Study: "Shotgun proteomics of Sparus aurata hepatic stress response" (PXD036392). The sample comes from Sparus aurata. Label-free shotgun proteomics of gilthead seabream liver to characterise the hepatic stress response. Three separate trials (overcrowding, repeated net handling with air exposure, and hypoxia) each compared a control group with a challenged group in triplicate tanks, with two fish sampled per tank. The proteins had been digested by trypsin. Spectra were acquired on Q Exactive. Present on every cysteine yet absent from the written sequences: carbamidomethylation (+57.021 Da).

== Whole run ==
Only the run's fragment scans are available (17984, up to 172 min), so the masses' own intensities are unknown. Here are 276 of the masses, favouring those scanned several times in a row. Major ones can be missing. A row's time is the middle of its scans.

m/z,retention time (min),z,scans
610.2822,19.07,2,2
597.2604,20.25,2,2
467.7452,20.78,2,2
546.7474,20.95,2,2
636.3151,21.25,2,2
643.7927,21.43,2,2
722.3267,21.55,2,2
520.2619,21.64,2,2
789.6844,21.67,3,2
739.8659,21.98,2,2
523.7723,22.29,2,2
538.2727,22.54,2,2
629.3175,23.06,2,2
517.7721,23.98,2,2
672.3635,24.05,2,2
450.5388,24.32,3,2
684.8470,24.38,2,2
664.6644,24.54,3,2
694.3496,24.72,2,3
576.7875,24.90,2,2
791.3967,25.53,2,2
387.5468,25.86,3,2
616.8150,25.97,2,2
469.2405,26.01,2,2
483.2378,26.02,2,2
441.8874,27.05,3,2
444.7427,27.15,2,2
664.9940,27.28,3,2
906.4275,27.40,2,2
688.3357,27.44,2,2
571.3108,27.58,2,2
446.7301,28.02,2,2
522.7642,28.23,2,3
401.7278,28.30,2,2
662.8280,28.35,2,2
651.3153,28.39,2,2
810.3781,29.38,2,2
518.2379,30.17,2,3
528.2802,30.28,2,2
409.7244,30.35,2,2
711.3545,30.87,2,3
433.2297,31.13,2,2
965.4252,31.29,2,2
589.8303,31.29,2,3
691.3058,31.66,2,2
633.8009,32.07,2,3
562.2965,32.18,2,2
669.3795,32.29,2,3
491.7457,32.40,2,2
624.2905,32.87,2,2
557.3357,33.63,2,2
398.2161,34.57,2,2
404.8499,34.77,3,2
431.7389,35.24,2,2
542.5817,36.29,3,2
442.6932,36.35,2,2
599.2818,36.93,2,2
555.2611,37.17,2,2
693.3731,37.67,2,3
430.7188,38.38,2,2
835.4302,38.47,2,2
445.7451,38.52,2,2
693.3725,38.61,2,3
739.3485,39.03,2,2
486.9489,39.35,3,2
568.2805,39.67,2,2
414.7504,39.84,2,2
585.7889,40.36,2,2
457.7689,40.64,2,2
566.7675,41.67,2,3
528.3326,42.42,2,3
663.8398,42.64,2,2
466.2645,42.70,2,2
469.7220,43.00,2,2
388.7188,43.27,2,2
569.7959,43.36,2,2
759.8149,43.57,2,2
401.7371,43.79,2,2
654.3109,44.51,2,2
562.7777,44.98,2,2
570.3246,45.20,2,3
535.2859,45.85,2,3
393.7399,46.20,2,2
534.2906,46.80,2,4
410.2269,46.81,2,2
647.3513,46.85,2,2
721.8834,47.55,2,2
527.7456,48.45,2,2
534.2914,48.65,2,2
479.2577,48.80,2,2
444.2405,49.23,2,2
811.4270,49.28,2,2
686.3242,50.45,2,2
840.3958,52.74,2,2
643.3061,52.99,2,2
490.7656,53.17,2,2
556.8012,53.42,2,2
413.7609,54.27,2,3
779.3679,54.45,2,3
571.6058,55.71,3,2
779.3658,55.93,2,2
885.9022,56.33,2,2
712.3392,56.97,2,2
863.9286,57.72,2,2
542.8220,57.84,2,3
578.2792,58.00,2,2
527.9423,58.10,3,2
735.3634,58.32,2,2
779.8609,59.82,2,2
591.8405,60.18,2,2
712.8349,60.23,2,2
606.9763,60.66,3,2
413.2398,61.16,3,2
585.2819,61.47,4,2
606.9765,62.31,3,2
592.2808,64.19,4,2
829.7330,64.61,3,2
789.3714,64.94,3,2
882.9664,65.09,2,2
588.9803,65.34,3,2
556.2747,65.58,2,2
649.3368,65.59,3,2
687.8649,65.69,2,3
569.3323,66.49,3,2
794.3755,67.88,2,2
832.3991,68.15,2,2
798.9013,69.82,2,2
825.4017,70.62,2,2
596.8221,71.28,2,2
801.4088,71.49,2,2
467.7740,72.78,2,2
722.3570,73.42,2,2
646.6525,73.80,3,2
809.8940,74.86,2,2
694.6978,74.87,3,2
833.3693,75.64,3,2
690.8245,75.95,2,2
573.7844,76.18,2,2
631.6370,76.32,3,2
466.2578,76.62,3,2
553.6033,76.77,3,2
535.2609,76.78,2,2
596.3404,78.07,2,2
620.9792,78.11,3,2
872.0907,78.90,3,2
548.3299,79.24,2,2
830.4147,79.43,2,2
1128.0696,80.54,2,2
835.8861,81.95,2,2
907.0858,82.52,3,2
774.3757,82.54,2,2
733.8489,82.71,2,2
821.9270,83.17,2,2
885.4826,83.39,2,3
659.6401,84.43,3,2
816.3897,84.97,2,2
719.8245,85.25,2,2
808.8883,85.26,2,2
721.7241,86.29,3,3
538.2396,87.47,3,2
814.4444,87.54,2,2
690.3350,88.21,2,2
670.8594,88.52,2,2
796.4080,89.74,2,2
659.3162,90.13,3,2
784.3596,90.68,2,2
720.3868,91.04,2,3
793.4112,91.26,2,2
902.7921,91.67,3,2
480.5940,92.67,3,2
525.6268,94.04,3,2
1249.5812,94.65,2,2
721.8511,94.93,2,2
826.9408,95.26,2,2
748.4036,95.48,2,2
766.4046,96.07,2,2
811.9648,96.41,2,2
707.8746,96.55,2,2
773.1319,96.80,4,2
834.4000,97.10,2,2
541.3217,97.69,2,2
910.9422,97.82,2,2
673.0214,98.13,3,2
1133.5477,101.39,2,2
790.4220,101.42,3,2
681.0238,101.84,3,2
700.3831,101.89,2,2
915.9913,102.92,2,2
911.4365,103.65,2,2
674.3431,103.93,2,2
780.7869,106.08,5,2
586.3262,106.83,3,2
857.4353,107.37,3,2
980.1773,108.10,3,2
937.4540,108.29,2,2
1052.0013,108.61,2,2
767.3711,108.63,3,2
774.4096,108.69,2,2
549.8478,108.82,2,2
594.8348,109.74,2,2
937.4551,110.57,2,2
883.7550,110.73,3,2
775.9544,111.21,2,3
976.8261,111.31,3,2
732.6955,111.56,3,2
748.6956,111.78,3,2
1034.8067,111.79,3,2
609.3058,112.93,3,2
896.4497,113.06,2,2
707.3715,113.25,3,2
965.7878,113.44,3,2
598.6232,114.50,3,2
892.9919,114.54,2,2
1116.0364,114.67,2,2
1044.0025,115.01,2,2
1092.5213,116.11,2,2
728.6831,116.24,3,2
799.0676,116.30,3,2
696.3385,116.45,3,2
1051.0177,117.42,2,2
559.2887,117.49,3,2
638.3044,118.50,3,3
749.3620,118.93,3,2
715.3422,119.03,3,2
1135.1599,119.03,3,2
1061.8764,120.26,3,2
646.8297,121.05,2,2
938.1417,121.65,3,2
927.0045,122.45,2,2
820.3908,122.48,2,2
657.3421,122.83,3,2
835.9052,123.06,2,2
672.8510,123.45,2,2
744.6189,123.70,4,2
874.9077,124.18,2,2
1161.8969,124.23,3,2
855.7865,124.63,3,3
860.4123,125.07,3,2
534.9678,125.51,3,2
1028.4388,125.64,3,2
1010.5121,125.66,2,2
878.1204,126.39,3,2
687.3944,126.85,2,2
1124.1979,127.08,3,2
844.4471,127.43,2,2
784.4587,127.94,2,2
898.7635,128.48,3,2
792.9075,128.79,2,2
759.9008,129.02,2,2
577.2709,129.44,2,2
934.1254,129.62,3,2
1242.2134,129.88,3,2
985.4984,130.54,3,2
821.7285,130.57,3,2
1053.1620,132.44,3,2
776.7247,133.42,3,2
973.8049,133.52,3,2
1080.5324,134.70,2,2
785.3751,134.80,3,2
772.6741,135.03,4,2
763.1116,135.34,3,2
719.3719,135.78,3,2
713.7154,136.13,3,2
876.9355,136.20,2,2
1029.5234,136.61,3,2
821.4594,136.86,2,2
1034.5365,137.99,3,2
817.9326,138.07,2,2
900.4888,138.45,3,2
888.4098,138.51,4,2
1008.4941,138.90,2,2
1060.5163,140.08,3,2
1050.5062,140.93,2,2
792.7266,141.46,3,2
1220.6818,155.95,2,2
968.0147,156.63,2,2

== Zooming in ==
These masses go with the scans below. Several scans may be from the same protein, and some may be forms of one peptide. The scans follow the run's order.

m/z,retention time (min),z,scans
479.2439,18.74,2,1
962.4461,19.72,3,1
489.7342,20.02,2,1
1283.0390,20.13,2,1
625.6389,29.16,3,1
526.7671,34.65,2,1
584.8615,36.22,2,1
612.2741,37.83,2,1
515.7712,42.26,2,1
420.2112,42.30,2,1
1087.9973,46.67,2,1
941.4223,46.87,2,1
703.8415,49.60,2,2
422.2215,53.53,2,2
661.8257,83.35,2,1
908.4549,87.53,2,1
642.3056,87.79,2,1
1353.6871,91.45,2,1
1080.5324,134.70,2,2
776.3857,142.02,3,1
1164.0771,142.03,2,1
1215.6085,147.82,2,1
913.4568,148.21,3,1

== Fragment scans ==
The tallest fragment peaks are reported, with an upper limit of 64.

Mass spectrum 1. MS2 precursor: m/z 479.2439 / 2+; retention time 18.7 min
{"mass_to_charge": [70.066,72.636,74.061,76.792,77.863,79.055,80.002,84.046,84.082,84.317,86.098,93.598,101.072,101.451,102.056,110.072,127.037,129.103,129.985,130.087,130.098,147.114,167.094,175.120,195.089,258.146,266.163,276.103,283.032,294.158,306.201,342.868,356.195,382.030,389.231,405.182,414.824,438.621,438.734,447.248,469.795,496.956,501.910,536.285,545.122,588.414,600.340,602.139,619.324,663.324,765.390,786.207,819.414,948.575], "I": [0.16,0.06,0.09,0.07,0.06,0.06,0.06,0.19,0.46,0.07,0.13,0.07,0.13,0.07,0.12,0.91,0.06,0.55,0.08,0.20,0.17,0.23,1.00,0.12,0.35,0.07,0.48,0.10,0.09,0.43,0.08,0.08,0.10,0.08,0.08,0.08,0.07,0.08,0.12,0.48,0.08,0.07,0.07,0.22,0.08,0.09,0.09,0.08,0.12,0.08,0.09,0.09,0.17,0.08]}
Peak annotations: no assignments
Rank 1: no reliable match

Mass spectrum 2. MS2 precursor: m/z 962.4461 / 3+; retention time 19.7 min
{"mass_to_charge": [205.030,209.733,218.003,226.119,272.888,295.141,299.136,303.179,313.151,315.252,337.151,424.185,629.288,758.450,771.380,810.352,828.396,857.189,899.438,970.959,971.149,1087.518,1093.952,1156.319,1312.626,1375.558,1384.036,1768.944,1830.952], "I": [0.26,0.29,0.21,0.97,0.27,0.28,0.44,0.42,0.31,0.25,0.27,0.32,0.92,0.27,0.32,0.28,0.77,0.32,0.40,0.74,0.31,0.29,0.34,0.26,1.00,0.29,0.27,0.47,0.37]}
Peak annotations:
303.179	y2
771.380	y6
828.396	y7
899.438	y8
1087.518	y10
1312.626	y12
970.959	y18^2+
629.288	b6
299.136	b3-H2O
226.119	internal QP
295.141	internal PQS-H2O
313.151	internal PQS
Rank 1: STQPQSSTQPQSSTQPQSTAGTHTEQR
Probability: 90%
Source protein: Minichromosome maintenance complex component 6 (MCM6, A0A671TYR1)

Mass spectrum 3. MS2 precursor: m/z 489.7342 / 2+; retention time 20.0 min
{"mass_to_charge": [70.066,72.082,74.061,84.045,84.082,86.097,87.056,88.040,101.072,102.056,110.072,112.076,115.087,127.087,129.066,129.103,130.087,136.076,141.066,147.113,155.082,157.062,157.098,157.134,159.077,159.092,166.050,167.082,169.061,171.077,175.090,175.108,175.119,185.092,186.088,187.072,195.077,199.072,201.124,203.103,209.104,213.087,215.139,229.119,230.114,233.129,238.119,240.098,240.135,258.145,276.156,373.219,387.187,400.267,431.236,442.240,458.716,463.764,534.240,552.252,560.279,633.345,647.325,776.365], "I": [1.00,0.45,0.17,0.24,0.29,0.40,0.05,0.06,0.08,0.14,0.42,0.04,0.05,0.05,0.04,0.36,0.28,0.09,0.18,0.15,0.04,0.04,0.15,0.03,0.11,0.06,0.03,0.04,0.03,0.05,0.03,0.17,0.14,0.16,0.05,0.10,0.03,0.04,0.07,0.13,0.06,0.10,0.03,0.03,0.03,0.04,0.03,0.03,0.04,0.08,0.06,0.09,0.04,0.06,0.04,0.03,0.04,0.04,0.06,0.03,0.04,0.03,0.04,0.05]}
Peak annotations:
147.113	y1
276.156	y2
534.240	y4
647.325	y5
776.365	y6
203.103	b2
129.103	y1-H2O
130.087	y1-NH3
258.145	y2-H2O
387.187	y3-H2O
185.092	b2-H2O
74.061	a1
175.108	a2
84.045	immonium E-H2O
84.082	immonium K-NH3
86.097	immonium L/I
102.056	immonium E
Rank 1: TTEIEEEK
Probability: 99%
Source protein: Protein disulfide-isomerase (LOC115582785, A0A671XF93)

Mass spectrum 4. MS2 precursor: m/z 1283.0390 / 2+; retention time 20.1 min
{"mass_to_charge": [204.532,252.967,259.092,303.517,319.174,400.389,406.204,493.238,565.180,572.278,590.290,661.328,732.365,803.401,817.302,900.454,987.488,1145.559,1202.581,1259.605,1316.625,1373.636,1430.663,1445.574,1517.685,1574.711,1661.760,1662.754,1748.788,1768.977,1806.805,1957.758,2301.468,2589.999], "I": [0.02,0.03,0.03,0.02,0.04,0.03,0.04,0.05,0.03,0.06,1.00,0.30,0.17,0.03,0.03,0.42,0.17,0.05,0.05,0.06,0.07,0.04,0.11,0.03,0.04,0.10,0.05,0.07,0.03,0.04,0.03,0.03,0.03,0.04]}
Peak annotations:
319.174	y3
406.204	y4
493.238	y5
590.290	y6
661.328	y7
732.365	y8
803.401	y9
900.454	y10
987.488	y11
1145.559	y13
1202.581	y14
1259.605	y15
1316.625	y16
1373.636	y17
1430.663	y18
1517.685	y19
1574.711	y20
1661.760	y21
1748.788	y22
259.092	b2
817.302	b10
572.278	y6-H2O
1957.758	b26-H2O
1662.754	y21 isotope
Rank 1: EEEGSGGGGGSSGSGGGGGGTSPAAAPSSGSR
Probability: 99%
Source protein: Eukaryotic translation initiation factor 4B (EIF4B, A0A671XHA2)

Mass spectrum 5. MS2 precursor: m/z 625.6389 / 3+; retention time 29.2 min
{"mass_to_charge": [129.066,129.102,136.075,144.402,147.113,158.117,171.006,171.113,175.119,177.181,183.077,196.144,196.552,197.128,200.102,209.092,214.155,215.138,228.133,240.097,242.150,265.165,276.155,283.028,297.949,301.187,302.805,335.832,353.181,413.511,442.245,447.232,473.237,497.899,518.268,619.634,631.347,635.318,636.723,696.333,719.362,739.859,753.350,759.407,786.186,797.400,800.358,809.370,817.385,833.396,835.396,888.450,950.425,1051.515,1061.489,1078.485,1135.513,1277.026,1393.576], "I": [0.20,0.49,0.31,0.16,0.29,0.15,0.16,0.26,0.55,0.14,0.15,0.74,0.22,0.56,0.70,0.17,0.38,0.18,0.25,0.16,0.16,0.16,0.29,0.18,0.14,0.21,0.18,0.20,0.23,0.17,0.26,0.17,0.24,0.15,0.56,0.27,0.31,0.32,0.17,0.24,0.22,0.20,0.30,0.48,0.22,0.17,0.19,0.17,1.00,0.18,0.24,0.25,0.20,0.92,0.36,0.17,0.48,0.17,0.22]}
Peak annotations:
175.119	y1
635.318	y5
835.396	y7
1061.489	y9
696.333	y12^2+
753.350	y13^2+
817.385	y14^2+
242.150	b2
353.181	b3-NH3
447.232	b8-H2O^2+
214.155	a2
619.634	prec-H2O^3+
Rank 1: QIQNSSRPEAETMVER
Probability: 90%
Source protein: Golgin A4 (GOLGA4, A0A671YR02)
Probable co-eluting peptide: AQYEQIAANSR, 2+, precursor 625.81. Ions: b2 200.102, y5 518.268, y6 631.347, y7 759.407, y8 888.450, y9 1051.515

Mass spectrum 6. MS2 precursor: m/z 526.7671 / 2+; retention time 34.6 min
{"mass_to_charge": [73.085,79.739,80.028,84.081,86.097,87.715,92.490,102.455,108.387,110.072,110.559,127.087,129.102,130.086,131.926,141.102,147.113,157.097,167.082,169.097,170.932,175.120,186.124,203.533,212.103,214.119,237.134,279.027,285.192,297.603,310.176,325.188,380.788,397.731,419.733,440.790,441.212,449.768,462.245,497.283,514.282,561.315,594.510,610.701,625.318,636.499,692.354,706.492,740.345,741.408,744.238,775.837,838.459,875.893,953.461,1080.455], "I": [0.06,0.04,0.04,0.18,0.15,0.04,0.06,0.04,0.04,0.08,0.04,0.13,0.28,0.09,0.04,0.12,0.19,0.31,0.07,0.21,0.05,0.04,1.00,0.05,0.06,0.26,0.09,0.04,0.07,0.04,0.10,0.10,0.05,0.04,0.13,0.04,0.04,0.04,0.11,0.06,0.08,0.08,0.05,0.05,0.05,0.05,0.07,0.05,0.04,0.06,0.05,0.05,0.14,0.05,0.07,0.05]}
Peak annotations:
147.113	y1
310.176	y2
625.318	y5
740.345	y6
953.461	y9
157.097	b2
214.119	b3
130.086	y1-NH3
129.102	a2
186.124	a3
84.081	immonium K-NH3
Rank 1: VGGVDDTVYK
Probability: 99%
Source protein: US22 family protein (LOC115579149, A0A671UJX4)

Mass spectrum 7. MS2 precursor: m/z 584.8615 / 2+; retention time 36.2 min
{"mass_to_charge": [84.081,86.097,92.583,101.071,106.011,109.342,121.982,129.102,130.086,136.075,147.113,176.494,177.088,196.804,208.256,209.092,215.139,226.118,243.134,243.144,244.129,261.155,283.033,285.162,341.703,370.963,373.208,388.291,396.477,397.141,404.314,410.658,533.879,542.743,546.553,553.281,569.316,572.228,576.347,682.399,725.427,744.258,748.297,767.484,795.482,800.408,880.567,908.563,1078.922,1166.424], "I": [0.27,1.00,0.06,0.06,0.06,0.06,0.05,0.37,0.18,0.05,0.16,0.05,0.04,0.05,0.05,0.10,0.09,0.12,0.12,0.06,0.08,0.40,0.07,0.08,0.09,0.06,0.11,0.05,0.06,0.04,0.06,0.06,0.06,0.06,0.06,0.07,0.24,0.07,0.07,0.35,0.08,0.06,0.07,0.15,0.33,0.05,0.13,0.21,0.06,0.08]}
Peak annotations:
147.113	y1
261.155	y2
569.316	b5
285.162	b5^2+
682.399	b6
341.703	b6^2+
795.482	b7
908.563	b8
129.102	y1-H2O
130.086	y1-NH3
243.144	y2-H2O
244.129	y2-NH3
767.484	a7
880.567	a8
576.347	prec-NH3^2+
84.081	immonium K-NH3
86.097	immonium L/I
101.071	immonium Q
Rank 1: RAQVNILINK
Probability: 99%
Source protein: Lysosome membrane protein 2-like (LOC115592573, A0A671V3F1)

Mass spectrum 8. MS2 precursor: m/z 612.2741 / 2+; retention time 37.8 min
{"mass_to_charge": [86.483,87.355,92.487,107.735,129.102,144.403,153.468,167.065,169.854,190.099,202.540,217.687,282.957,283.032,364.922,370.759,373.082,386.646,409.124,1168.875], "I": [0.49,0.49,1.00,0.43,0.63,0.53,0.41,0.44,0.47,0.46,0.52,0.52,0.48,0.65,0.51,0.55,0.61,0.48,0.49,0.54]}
Peak annotations: no assignments
Rank 1: unknown

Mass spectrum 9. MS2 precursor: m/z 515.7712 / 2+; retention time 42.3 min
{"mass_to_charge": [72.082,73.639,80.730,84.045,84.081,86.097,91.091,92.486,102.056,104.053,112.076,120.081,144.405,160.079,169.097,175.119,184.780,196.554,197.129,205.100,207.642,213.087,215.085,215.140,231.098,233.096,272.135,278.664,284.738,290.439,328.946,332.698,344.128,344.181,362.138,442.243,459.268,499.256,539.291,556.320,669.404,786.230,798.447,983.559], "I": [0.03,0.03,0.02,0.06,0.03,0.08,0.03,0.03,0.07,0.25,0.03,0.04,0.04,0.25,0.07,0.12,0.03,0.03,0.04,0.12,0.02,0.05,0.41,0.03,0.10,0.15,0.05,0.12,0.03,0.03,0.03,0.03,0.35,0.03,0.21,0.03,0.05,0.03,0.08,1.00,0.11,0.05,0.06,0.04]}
Peak annotations:
175.119	y1
459.268	y4
556.320	y5
278.664	y5^2+
669.404	y6
798.447	y7
233.096	b2
362.138	b3
272.135	y2-NH3
442.243	y4-NH3
539.291	y5-NH3
215.085	b2-H2O
344.128	b3-H2O
205.100	a2
169.097	internal PA
213.087	internal TE-H2O
231.098	internal TE
344.181	internal TEI
72.082	immonium V
84.045	immonium E-H2O
86.097	immonium L/I
102.056	immonium E
104.053	immonium M
Rank 1: MTEIPAVNR
Probability: 99%
Source protein: Glutathione S-transferase (GST3, M9P0A9)

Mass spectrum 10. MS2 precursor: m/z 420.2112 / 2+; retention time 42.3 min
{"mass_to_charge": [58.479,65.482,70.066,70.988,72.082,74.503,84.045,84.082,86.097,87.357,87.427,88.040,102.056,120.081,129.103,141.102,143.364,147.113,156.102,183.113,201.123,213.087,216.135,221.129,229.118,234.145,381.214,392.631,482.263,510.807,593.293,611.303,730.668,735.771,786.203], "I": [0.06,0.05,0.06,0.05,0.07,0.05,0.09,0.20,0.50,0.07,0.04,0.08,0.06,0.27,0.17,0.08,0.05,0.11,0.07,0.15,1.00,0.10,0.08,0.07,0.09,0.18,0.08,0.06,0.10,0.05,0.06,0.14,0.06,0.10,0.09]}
Peak annotations:
147.113	y1
234.145	y2
381.214	y3
482.263	y4
611.303	y5
229.118	b2
129.103	y1-H2O
216.135	y2-H2O
593.293	y5-H2O
88.040	a1
201.123	a2
84.045	immonium E-H2O
84.082	immonium K-NH3
86.097	immonium L/I
102.056	immonium E
120.081	immonium F
Rank 1: DLETFSK
Probability: 90%
Source protein: Protein disulfide-isomerase (LOC115582785, A0A671XF93)

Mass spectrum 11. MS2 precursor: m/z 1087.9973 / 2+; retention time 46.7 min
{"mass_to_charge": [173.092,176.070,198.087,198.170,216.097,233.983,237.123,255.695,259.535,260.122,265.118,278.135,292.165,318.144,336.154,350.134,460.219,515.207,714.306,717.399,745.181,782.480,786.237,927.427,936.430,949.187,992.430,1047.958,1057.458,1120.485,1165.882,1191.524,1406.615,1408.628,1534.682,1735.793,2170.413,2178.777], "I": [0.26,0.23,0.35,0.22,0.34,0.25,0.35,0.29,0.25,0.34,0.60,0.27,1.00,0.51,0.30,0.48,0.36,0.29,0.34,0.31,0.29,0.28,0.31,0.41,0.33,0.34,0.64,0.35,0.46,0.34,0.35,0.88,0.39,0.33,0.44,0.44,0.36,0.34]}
Peak annotations:
278.135	y3
350.134	b3
992.430	b10
1120.485	b11
1191.524	b12
1406.615	b14
1534.682	b15
260.122	y3-H2O
460.219	b4-H2O
198.087	internal GSA-H2O
216.097	internal GSA
318.144	internal YTA-H2O
336.154	internal YTA
515.207	internal PSGSAD
Rank 1: GEYKPSGSADQASQQSLYTAS
Probability: 90%
Source protein: Fructose-bisphosphate aldolase B (aldob, P53447)

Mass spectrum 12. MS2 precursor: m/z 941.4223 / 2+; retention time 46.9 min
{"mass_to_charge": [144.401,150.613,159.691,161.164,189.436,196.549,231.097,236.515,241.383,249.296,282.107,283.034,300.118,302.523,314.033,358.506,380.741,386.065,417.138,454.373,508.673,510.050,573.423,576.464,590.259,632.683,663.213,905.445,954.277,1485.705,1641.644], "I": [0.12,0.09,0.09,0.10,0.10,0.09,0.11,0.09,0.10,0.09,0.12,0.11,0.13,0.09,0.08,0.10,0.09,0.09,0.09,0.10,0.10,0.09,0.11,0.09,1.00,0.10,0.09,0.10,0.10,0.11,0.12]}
Peak annotations:
590.259	y5
905.445	y8
231.097	b2
300.118	b3-H2O
Rank 1: ETSISGEGSETTIPCADK
Probability: 60%
Source protein: Ig-like domain-containing protein (A0A671WZM5), if the peptide is right

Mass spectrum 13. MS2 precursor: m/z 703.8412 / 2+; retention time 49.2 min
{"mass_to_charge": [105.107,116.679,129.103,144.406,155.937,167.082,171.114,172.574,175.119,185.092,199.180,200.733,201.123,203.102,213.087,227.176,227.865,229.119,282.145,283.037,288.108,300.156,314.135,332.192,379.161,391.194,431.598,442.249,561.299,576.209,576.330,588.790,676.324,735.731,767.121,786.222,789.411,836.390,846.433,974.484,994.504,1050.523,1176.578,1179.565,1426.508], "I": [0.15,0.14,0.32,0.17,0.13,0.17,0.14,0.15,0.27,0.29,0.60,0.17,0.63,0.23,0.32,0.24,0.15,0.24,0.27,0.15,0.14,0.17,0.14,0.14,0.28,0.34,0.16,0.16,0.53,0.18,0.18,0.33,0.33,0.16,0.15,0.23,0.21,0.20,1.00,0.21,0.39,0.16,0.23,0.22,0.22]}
Peak annotations:
175.119	y1
391.194	y3
561.299	y5
676.324	y6
789.411	y7
846.433	y8
974.484	y9
1176.578	y11
588.790	y11^2+
213.087	b2-H2O
314.135	b3-H2O
203.102	a2
Rank 1: ETTTQGLDGLSER
Probability: 99%
Source protein: Fructose-bisphosphate aldolase B (aldob, P53447)

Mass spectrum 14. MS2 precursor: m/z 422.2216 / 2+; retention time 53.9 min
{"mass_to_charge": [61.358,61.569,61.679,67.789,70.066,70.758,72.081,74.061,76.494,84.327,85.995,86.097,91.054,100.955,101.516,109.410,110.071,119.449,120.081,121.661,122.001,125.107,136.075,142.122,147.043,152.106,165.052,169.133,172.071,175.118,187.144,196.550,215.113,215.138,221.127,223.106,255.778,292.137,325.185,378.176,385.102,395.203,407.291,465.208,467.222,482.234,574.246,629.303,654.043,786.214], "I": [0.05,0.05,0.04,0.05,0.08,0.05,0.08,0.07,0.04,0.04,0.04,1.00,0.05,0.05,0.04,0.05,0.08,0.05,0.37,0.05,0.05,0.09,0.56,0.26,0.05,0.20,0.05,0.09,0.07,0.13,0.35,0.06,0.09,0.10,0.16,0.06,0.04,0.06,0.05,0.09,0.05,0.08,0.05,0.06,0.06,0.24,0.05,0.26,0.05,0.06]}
Peak annotations:
175.118	y1
395.203	y3
482.234	y4
629.303	y5
215.138	b2
215.113	y2-NH3
378.176	y3-NH3
465.208	y4-NH3
187.144	a2
74.061	immonium T
86.097	immonium L/I
120.081	immonium F
136.075	immonium Y
Rank 1: LTFSYGR
Probability: 90%
Source protein: Fructose-bisphosphate aldolase B (aldob, P53447)

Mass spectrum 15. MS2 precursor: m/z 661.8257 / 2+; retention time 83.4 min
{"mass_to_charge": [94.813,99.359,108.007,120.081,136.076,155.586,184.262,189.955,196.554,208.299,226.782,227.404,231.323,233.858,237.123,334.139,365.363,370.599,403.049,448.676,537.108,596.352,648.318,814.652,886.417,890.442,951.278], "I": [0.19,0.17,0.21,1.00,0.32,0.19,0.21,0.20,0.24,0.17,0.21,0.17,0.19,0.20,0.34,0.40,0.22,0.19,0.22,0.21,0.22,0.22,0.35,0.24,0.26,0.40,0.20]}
Peak annotations:
648.318	y6
890.442	y8
334.139	b3
120.081	immonium F
Rank 1: ADFVLEDGTLDK
Probability: 90%
Source protein: Protein disulfide-isomerase (LOC115582785, A0A671XF93)

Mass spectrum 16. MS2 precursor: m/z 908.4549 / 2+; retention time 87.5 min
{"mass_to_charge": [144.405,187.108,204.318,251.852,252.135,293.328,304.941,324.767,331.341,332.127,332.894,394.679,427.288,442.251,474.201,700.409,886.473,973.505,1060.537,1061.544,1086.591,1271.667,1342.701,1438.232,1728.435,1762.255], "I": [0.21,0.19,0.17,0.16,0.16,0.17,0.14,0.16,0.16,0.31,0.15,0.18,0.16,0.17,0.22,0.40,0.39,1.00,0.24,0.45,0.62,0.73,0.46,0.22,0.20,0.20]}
Peak annotations:
700.409	y6
886.473	y8
973.505	y9
1086.591	y10
1271.667	y12
1342.701	y13
474.201	b5
332.127	internal AME
Rank 1: AAMEAAGQISGEALNNIR
Probability: 90%
Source protein: Bile salt export pump (ABCB11, A0A671Y7U9)

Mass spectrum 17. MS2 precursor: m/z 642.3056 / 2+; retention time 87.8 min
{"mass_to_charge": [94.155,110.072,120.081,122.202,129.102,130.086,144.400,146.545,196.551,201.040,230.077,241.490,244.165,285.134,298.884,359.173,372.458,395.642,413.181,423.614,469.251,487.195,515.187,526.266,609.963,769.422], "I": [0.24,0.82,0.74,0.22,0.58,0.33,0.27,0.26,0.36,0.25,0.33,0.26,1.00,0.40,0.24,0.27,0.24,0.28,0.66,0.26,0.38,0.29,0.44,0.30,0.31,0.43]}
Peak annotations:
244.165	y2
769.422	y6
515.187	b4
129.102	y1-H2O
130.086	y1-NH3
487.195	a4
413.181	internal PWE
526.266	internal PWEI
110.072	immonium H
120.081	immonium F
Rank 1: DDFHPWEIPK
Probability: 60%
Source protein: Ependymin-1-like (LOC115588969, A0A671XUL0), if the peptide is right

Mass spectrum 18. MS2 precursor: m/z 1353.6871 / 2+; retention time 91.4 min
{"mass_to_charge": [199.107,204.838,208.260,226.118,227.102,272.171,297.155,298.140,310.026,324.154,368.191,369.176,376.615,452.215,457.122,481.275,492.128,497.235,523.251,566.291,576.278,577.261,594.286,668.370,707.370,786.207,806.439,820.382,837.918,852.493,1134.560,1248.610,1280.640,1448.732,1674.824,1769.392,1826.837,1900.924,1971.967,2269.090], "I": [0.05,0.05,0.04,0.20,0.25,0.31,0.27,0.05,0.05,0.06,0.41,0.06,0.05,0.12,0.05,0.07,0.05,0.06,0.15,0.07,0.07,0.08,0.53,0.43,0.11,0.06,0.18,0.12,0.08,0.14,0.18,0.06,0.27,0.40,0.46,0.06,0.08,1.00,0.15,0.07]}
Peak annotations:
272.171	y2
668.370	y6
852.493	y8
1280.640	y12
1448.732	y14
1674.824	y16
837.918	y16^2+
1900.924	y18
1971.967	y19
1134.560	y22^2+
806.439	b8
199.107	internal PE-CO
226.118	internal PQ
227.102	internal PE
297.155	internal PQA
298.140	internal APE
324.154	internal PEP
368.191	internal PQAA
369.176	internal AAPE
452.215	internal PEPQ
523.251	internal PEPQA
594.286	internal PEPQAA
Rank 1: IVPEPQAAPEPEPAPESDALPVAEPR
Probability: 90%
Source protein: Reticulon (rtn4a, A0A671YGD4)

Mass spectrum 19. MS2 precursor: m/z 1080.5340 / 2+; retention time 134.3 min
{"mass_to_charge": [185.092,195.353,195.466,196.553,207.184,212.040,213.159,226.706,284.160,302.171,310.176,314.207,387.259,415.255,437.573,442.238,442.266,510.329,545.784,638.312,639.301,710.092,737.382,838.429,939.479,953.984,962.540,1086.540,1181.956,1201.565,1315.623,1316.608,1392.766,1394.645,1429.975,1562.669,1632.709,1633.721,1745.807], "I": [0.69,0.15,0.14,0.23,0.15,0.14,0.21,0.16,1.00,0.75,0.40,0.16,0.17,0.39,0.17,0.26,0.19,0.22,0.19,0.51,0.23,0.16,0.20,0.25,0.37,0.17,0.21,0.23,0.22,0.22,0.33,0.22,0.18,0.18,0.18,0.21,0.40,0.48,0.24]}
Peak annotations:
310.176	y2
638.312	y5
737.382	y6
838.429	y7
939.479	y8
1086.540	y9
1201.565	y10
1315.623	y11
1632.709	y14
1745.807	y15
302.171	b3
415.255	b4
185.092	b2-H2O
284.160	b3-H2O
510.329	b5-H2O
387.259	a4
213.159	internal VL
314.207	internal TVL
1633.721	y14 isotope
Rank 1: TTVLLADMNDFTTVNDVYK
Probability: 99%
Source protein: 2-iminobutanoate/2-iminopropanoate deaminase (RIDA, A0A671VBT4)

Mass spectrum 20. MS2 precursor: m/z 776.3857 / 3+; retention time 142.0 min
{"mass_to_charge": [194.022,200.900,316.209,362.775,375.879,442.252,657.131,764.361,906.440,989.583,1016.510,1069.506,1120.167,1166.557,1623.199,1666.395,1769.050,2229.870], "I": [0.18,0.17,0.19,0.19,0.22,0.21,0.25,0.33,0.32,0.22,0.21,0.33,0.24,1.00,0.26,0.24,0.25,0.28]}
Peak annotations:
906.440	y8
1069.506	y9
1166.557	y10
764.361	b7
Rank 1: SPPYTAFLGNLPYDVSEESIK
Probability: 60%
Source protein: Eukaryotic translation initiation factor 4B (EIF4B, A0A671XHA2), if the peptide is right

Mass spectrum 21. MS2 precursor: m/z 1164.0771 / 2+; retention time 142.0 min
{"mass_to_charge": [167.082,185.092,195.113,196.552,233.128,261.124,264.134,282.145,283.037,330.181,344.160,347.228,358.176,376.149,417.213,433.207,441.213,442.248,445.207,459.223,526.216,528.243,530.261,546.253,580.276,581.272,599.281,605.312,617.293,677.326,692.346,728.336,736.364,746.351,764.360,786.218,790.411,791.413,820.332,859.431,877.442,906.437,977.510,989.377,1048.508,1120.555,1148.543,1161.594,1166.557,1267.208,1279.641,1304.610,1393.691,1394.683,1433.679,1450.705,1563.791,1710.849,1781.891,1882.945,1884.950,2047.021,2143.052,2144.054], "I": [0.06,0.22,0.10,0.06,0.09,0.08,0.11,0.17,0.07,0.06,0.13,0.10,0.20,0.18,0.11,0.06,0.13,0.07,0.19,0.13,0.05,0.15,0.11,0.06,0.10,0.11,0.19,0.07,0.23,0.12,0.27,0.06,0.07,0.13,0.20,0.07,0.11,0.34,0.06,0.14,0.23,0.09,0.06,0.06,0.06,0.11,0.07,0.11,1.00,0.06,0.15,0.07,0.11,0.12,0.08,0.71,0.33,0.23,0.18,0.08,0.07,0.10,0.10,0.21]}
Peak annotations:
347.228	y3
605.312	y5
692.346	y6
791.413	y7
906.437	y8
1166.557	y10
1279.641	y11
1393.691	y12
1450.705	y13
1563.791	y14
1710.849	y15
1781.891	y16
1882.945	y17
2143.052	y19
1120.555	y20^2+
185.092	b2
282.145	b3
445.207	b4
546.253	b5
617.293	b6
764.360	b7
877.442	b8
1048.508	b10
1161.594	b11
1148.543	y10-H2O
1433.679	y13-NH3
167.082	b2-H2O
264.134	b3-H2O
528.243	b5-H2O
599.281	b6-H2O
746.351	b7-H2O
859.431	b8-H2O
417.213	a4
736.364	a7
195.113	internal PP
233.128	internal PY-CO
261.124	internal PY
358.176	internal PPY
376.149	internal PYD
433.207	internal PYTA
459.223	internal PPYT
530.261	internal PPYTA
580.276	internal PYTAF
677.326	internal PPYTAF
1394.683	y12 isotope
2144.054	y19 isotope
Rank 1: SPPYTAFLGNLPYDVSEESIK
Probability: 99%
Source protein: Eukaryotic translation initiation factor 4B (EIF4B, A0A671XHA2)

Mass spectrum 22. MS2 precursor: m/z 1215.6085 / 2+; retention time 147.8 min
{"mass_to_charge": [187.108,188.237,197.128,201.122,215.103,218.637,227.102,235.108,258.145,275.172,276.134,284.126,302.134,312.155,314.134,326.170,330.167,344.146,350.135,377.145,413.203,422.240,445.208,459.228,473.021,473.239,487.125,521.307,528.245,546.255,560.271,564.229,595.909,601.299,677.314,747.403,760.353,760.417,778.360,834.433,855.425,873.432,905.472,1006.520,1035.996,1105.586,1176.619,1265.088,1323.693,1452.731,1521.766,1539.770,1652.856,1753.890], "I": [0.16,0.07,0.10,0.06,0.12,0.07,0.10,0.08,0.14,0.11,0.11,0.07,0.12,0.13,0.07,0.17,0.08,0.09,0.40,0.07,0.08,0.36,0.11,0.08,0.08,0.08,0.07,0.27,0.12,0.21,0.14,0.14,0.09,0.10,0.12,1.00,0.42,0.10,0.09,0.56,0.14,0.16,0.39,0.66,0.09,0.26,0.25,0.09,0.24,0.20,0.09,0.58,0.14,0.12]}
Peak annotations:
275.172	y2
422.240	y3
521.307	y4
747.403	y6
834.433	y7
905.472	y8
1006.520	y9
1105.586	y10
1176.619	y11
1323.693	y12
1452.731	y13
1539.770	y14
1652.856	y15
1753.890	y16
215.103	b2
302.134	b3
564.229	b5
677.314	b6
778.360	b7
258.145	y2-NH3
1521.766	y14-H2O
284.126	b3-H2O
760.353	b7-H2O
873.432	b8-H2O
187.108	a2
201.122	internal IS
227.102	internal PE
235.108	internal SF
276.134	internal FQ
312.155	internal DLT-H2O
314.134	internal SPE
326.170	internal PEV
330.167	internal DLT
350.135	internal SFD
413.203	internal SPEV
473.239	internal PEVF
601.299	internal PEVFQ
Rank 1: DVSFDLTISEFAVTASPEVFQK
Probability: 99%
Source protein: Protein disulfide-isomerase (LOC115582785, A0A671XF93)

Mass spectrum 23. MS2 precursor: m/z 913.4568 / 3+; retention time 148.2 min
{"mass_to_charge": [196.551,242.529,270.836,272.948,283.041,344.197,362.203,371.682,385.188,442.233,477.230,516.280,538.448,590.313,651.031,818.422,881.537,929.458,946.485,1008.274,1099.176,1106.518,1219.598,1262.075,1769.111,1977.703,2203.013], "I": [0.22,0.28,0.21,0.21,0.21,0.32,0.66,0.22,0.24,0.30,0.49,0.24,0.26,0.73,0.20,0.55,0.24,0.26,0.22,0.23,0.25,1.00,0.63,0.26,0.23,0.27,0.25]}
Peak annotations:
477.230	y5
590.313	y6
818.422	y8
946.485	y9
1106.518	y10
1219.598	y11
362.203	b3
929.458	y9-NH3
344.197	b3-H2O
516.280	b5-H2O
Rank 1: FTITAADLTADSLAQLCQEVLDGSAK
Probability: 90%
Source protein: Protein disulfide-isomerase (LOC115582785, A0A671XF93)

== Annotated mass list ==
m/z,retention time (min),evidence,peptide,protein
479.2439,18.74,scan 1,unknown,-
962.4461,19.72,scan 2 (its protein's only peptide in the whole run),STQPQSSTQPQSSTQPQSTAGTHTEQR,MCM6 (rests on one peptide)
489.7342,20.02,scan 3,TTEIEEEK,Protein disulfide-isomerase (A0A671XF93)
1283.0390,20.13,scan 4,EEEGSGGGGGSSGSGGGGGGTSPAAAPSSGSR,EIF4B
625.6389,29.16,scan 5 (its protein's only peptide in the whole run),QIQNSSRPEAETMVER,GOLGA4 (rests on one peptide)
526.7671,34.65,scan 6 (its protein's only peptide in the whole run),VGGVDDTVYK,US22 family protein (A0A671UJX4) (rests on one peptide)
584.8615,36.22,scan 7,RAQVNILINK,Lysosome membrane protein 2-like (A0A671V3F1)
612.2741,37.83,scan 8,unknown,-
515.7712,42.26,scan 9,MTEIPAVNR,GST3
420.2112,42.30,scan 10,DLETFSK,Protein disulfide-isomerase (A0A671XF93)
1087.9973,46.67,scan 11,GEYKPSGSADQASQQSLYTAS,aldob
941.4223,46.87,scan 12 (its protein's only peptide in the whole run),ETSISGEGSETTIPCADK (uncertain),"Ig-like domain-containing protein (A0A671WZM5), if the peptide is right (rests on one peptide)"
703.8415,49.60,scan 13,ETTTQGLDGLSER,aldob
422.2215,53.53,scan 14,LTFSYGR,aldob
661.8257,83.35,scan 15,ADFVLEDGTLDK,Protein disulfide-isomerase (A0A671XF93)
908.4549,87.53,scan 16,AAMEAAGQISGEALNNIR,ABCB11
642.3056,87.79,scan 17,DDFHPWEIPK (uncertain),"Ependymin-1-like (A0A671XUL0), if the peptide is right"
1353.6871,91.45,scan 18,IVPEPQAAPEPEPAPESDALPVAEPR,rtn4a
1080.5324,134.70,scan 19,TTVLLADMNDFTTVNDVYK,RIDA
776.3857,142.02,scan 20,SPPYTAFLGNLPYDVSEESIK (uncertain),"EIF4B, if the peptide is right"
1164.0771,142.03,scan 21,SPPYTAFLGNLPYDVSEESIK,EIF4B
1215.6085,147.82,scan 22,DVSFDLTISEFAVTASPEVFQK,Protein disulfide-isomerase (A0A671XF93)
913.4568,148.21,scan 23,FTITAADLTADSLAQLCQEVLDGSAK,Protein disulfide-isomerase (A0A671XF93)

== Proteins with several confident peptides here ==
- Scans 3, 10, 15, 22 and 23: 5 peptides of Protein disulfide-isomerase (LOC115582785, A0A671XF93). These scans cover residues 64-71, 221-242, 261-272, 375-400 and 509-515 of its 604 residues.
- Scans 4 and 21: 2 peptides of Eukaryotic translation initiation factor 4B (EIF4B, A0A671XHA2). These scans cover residues 95-115 and 344-375 of its 647 residues. Scan 20 may belong here too.
- Scans 11, 13 and 14: 3 peptides of Fructose-bisphosphate aldolase B (aldob, P53447). These scans cover residues 122-134, 298-304 and 341-361 of its 364 residues.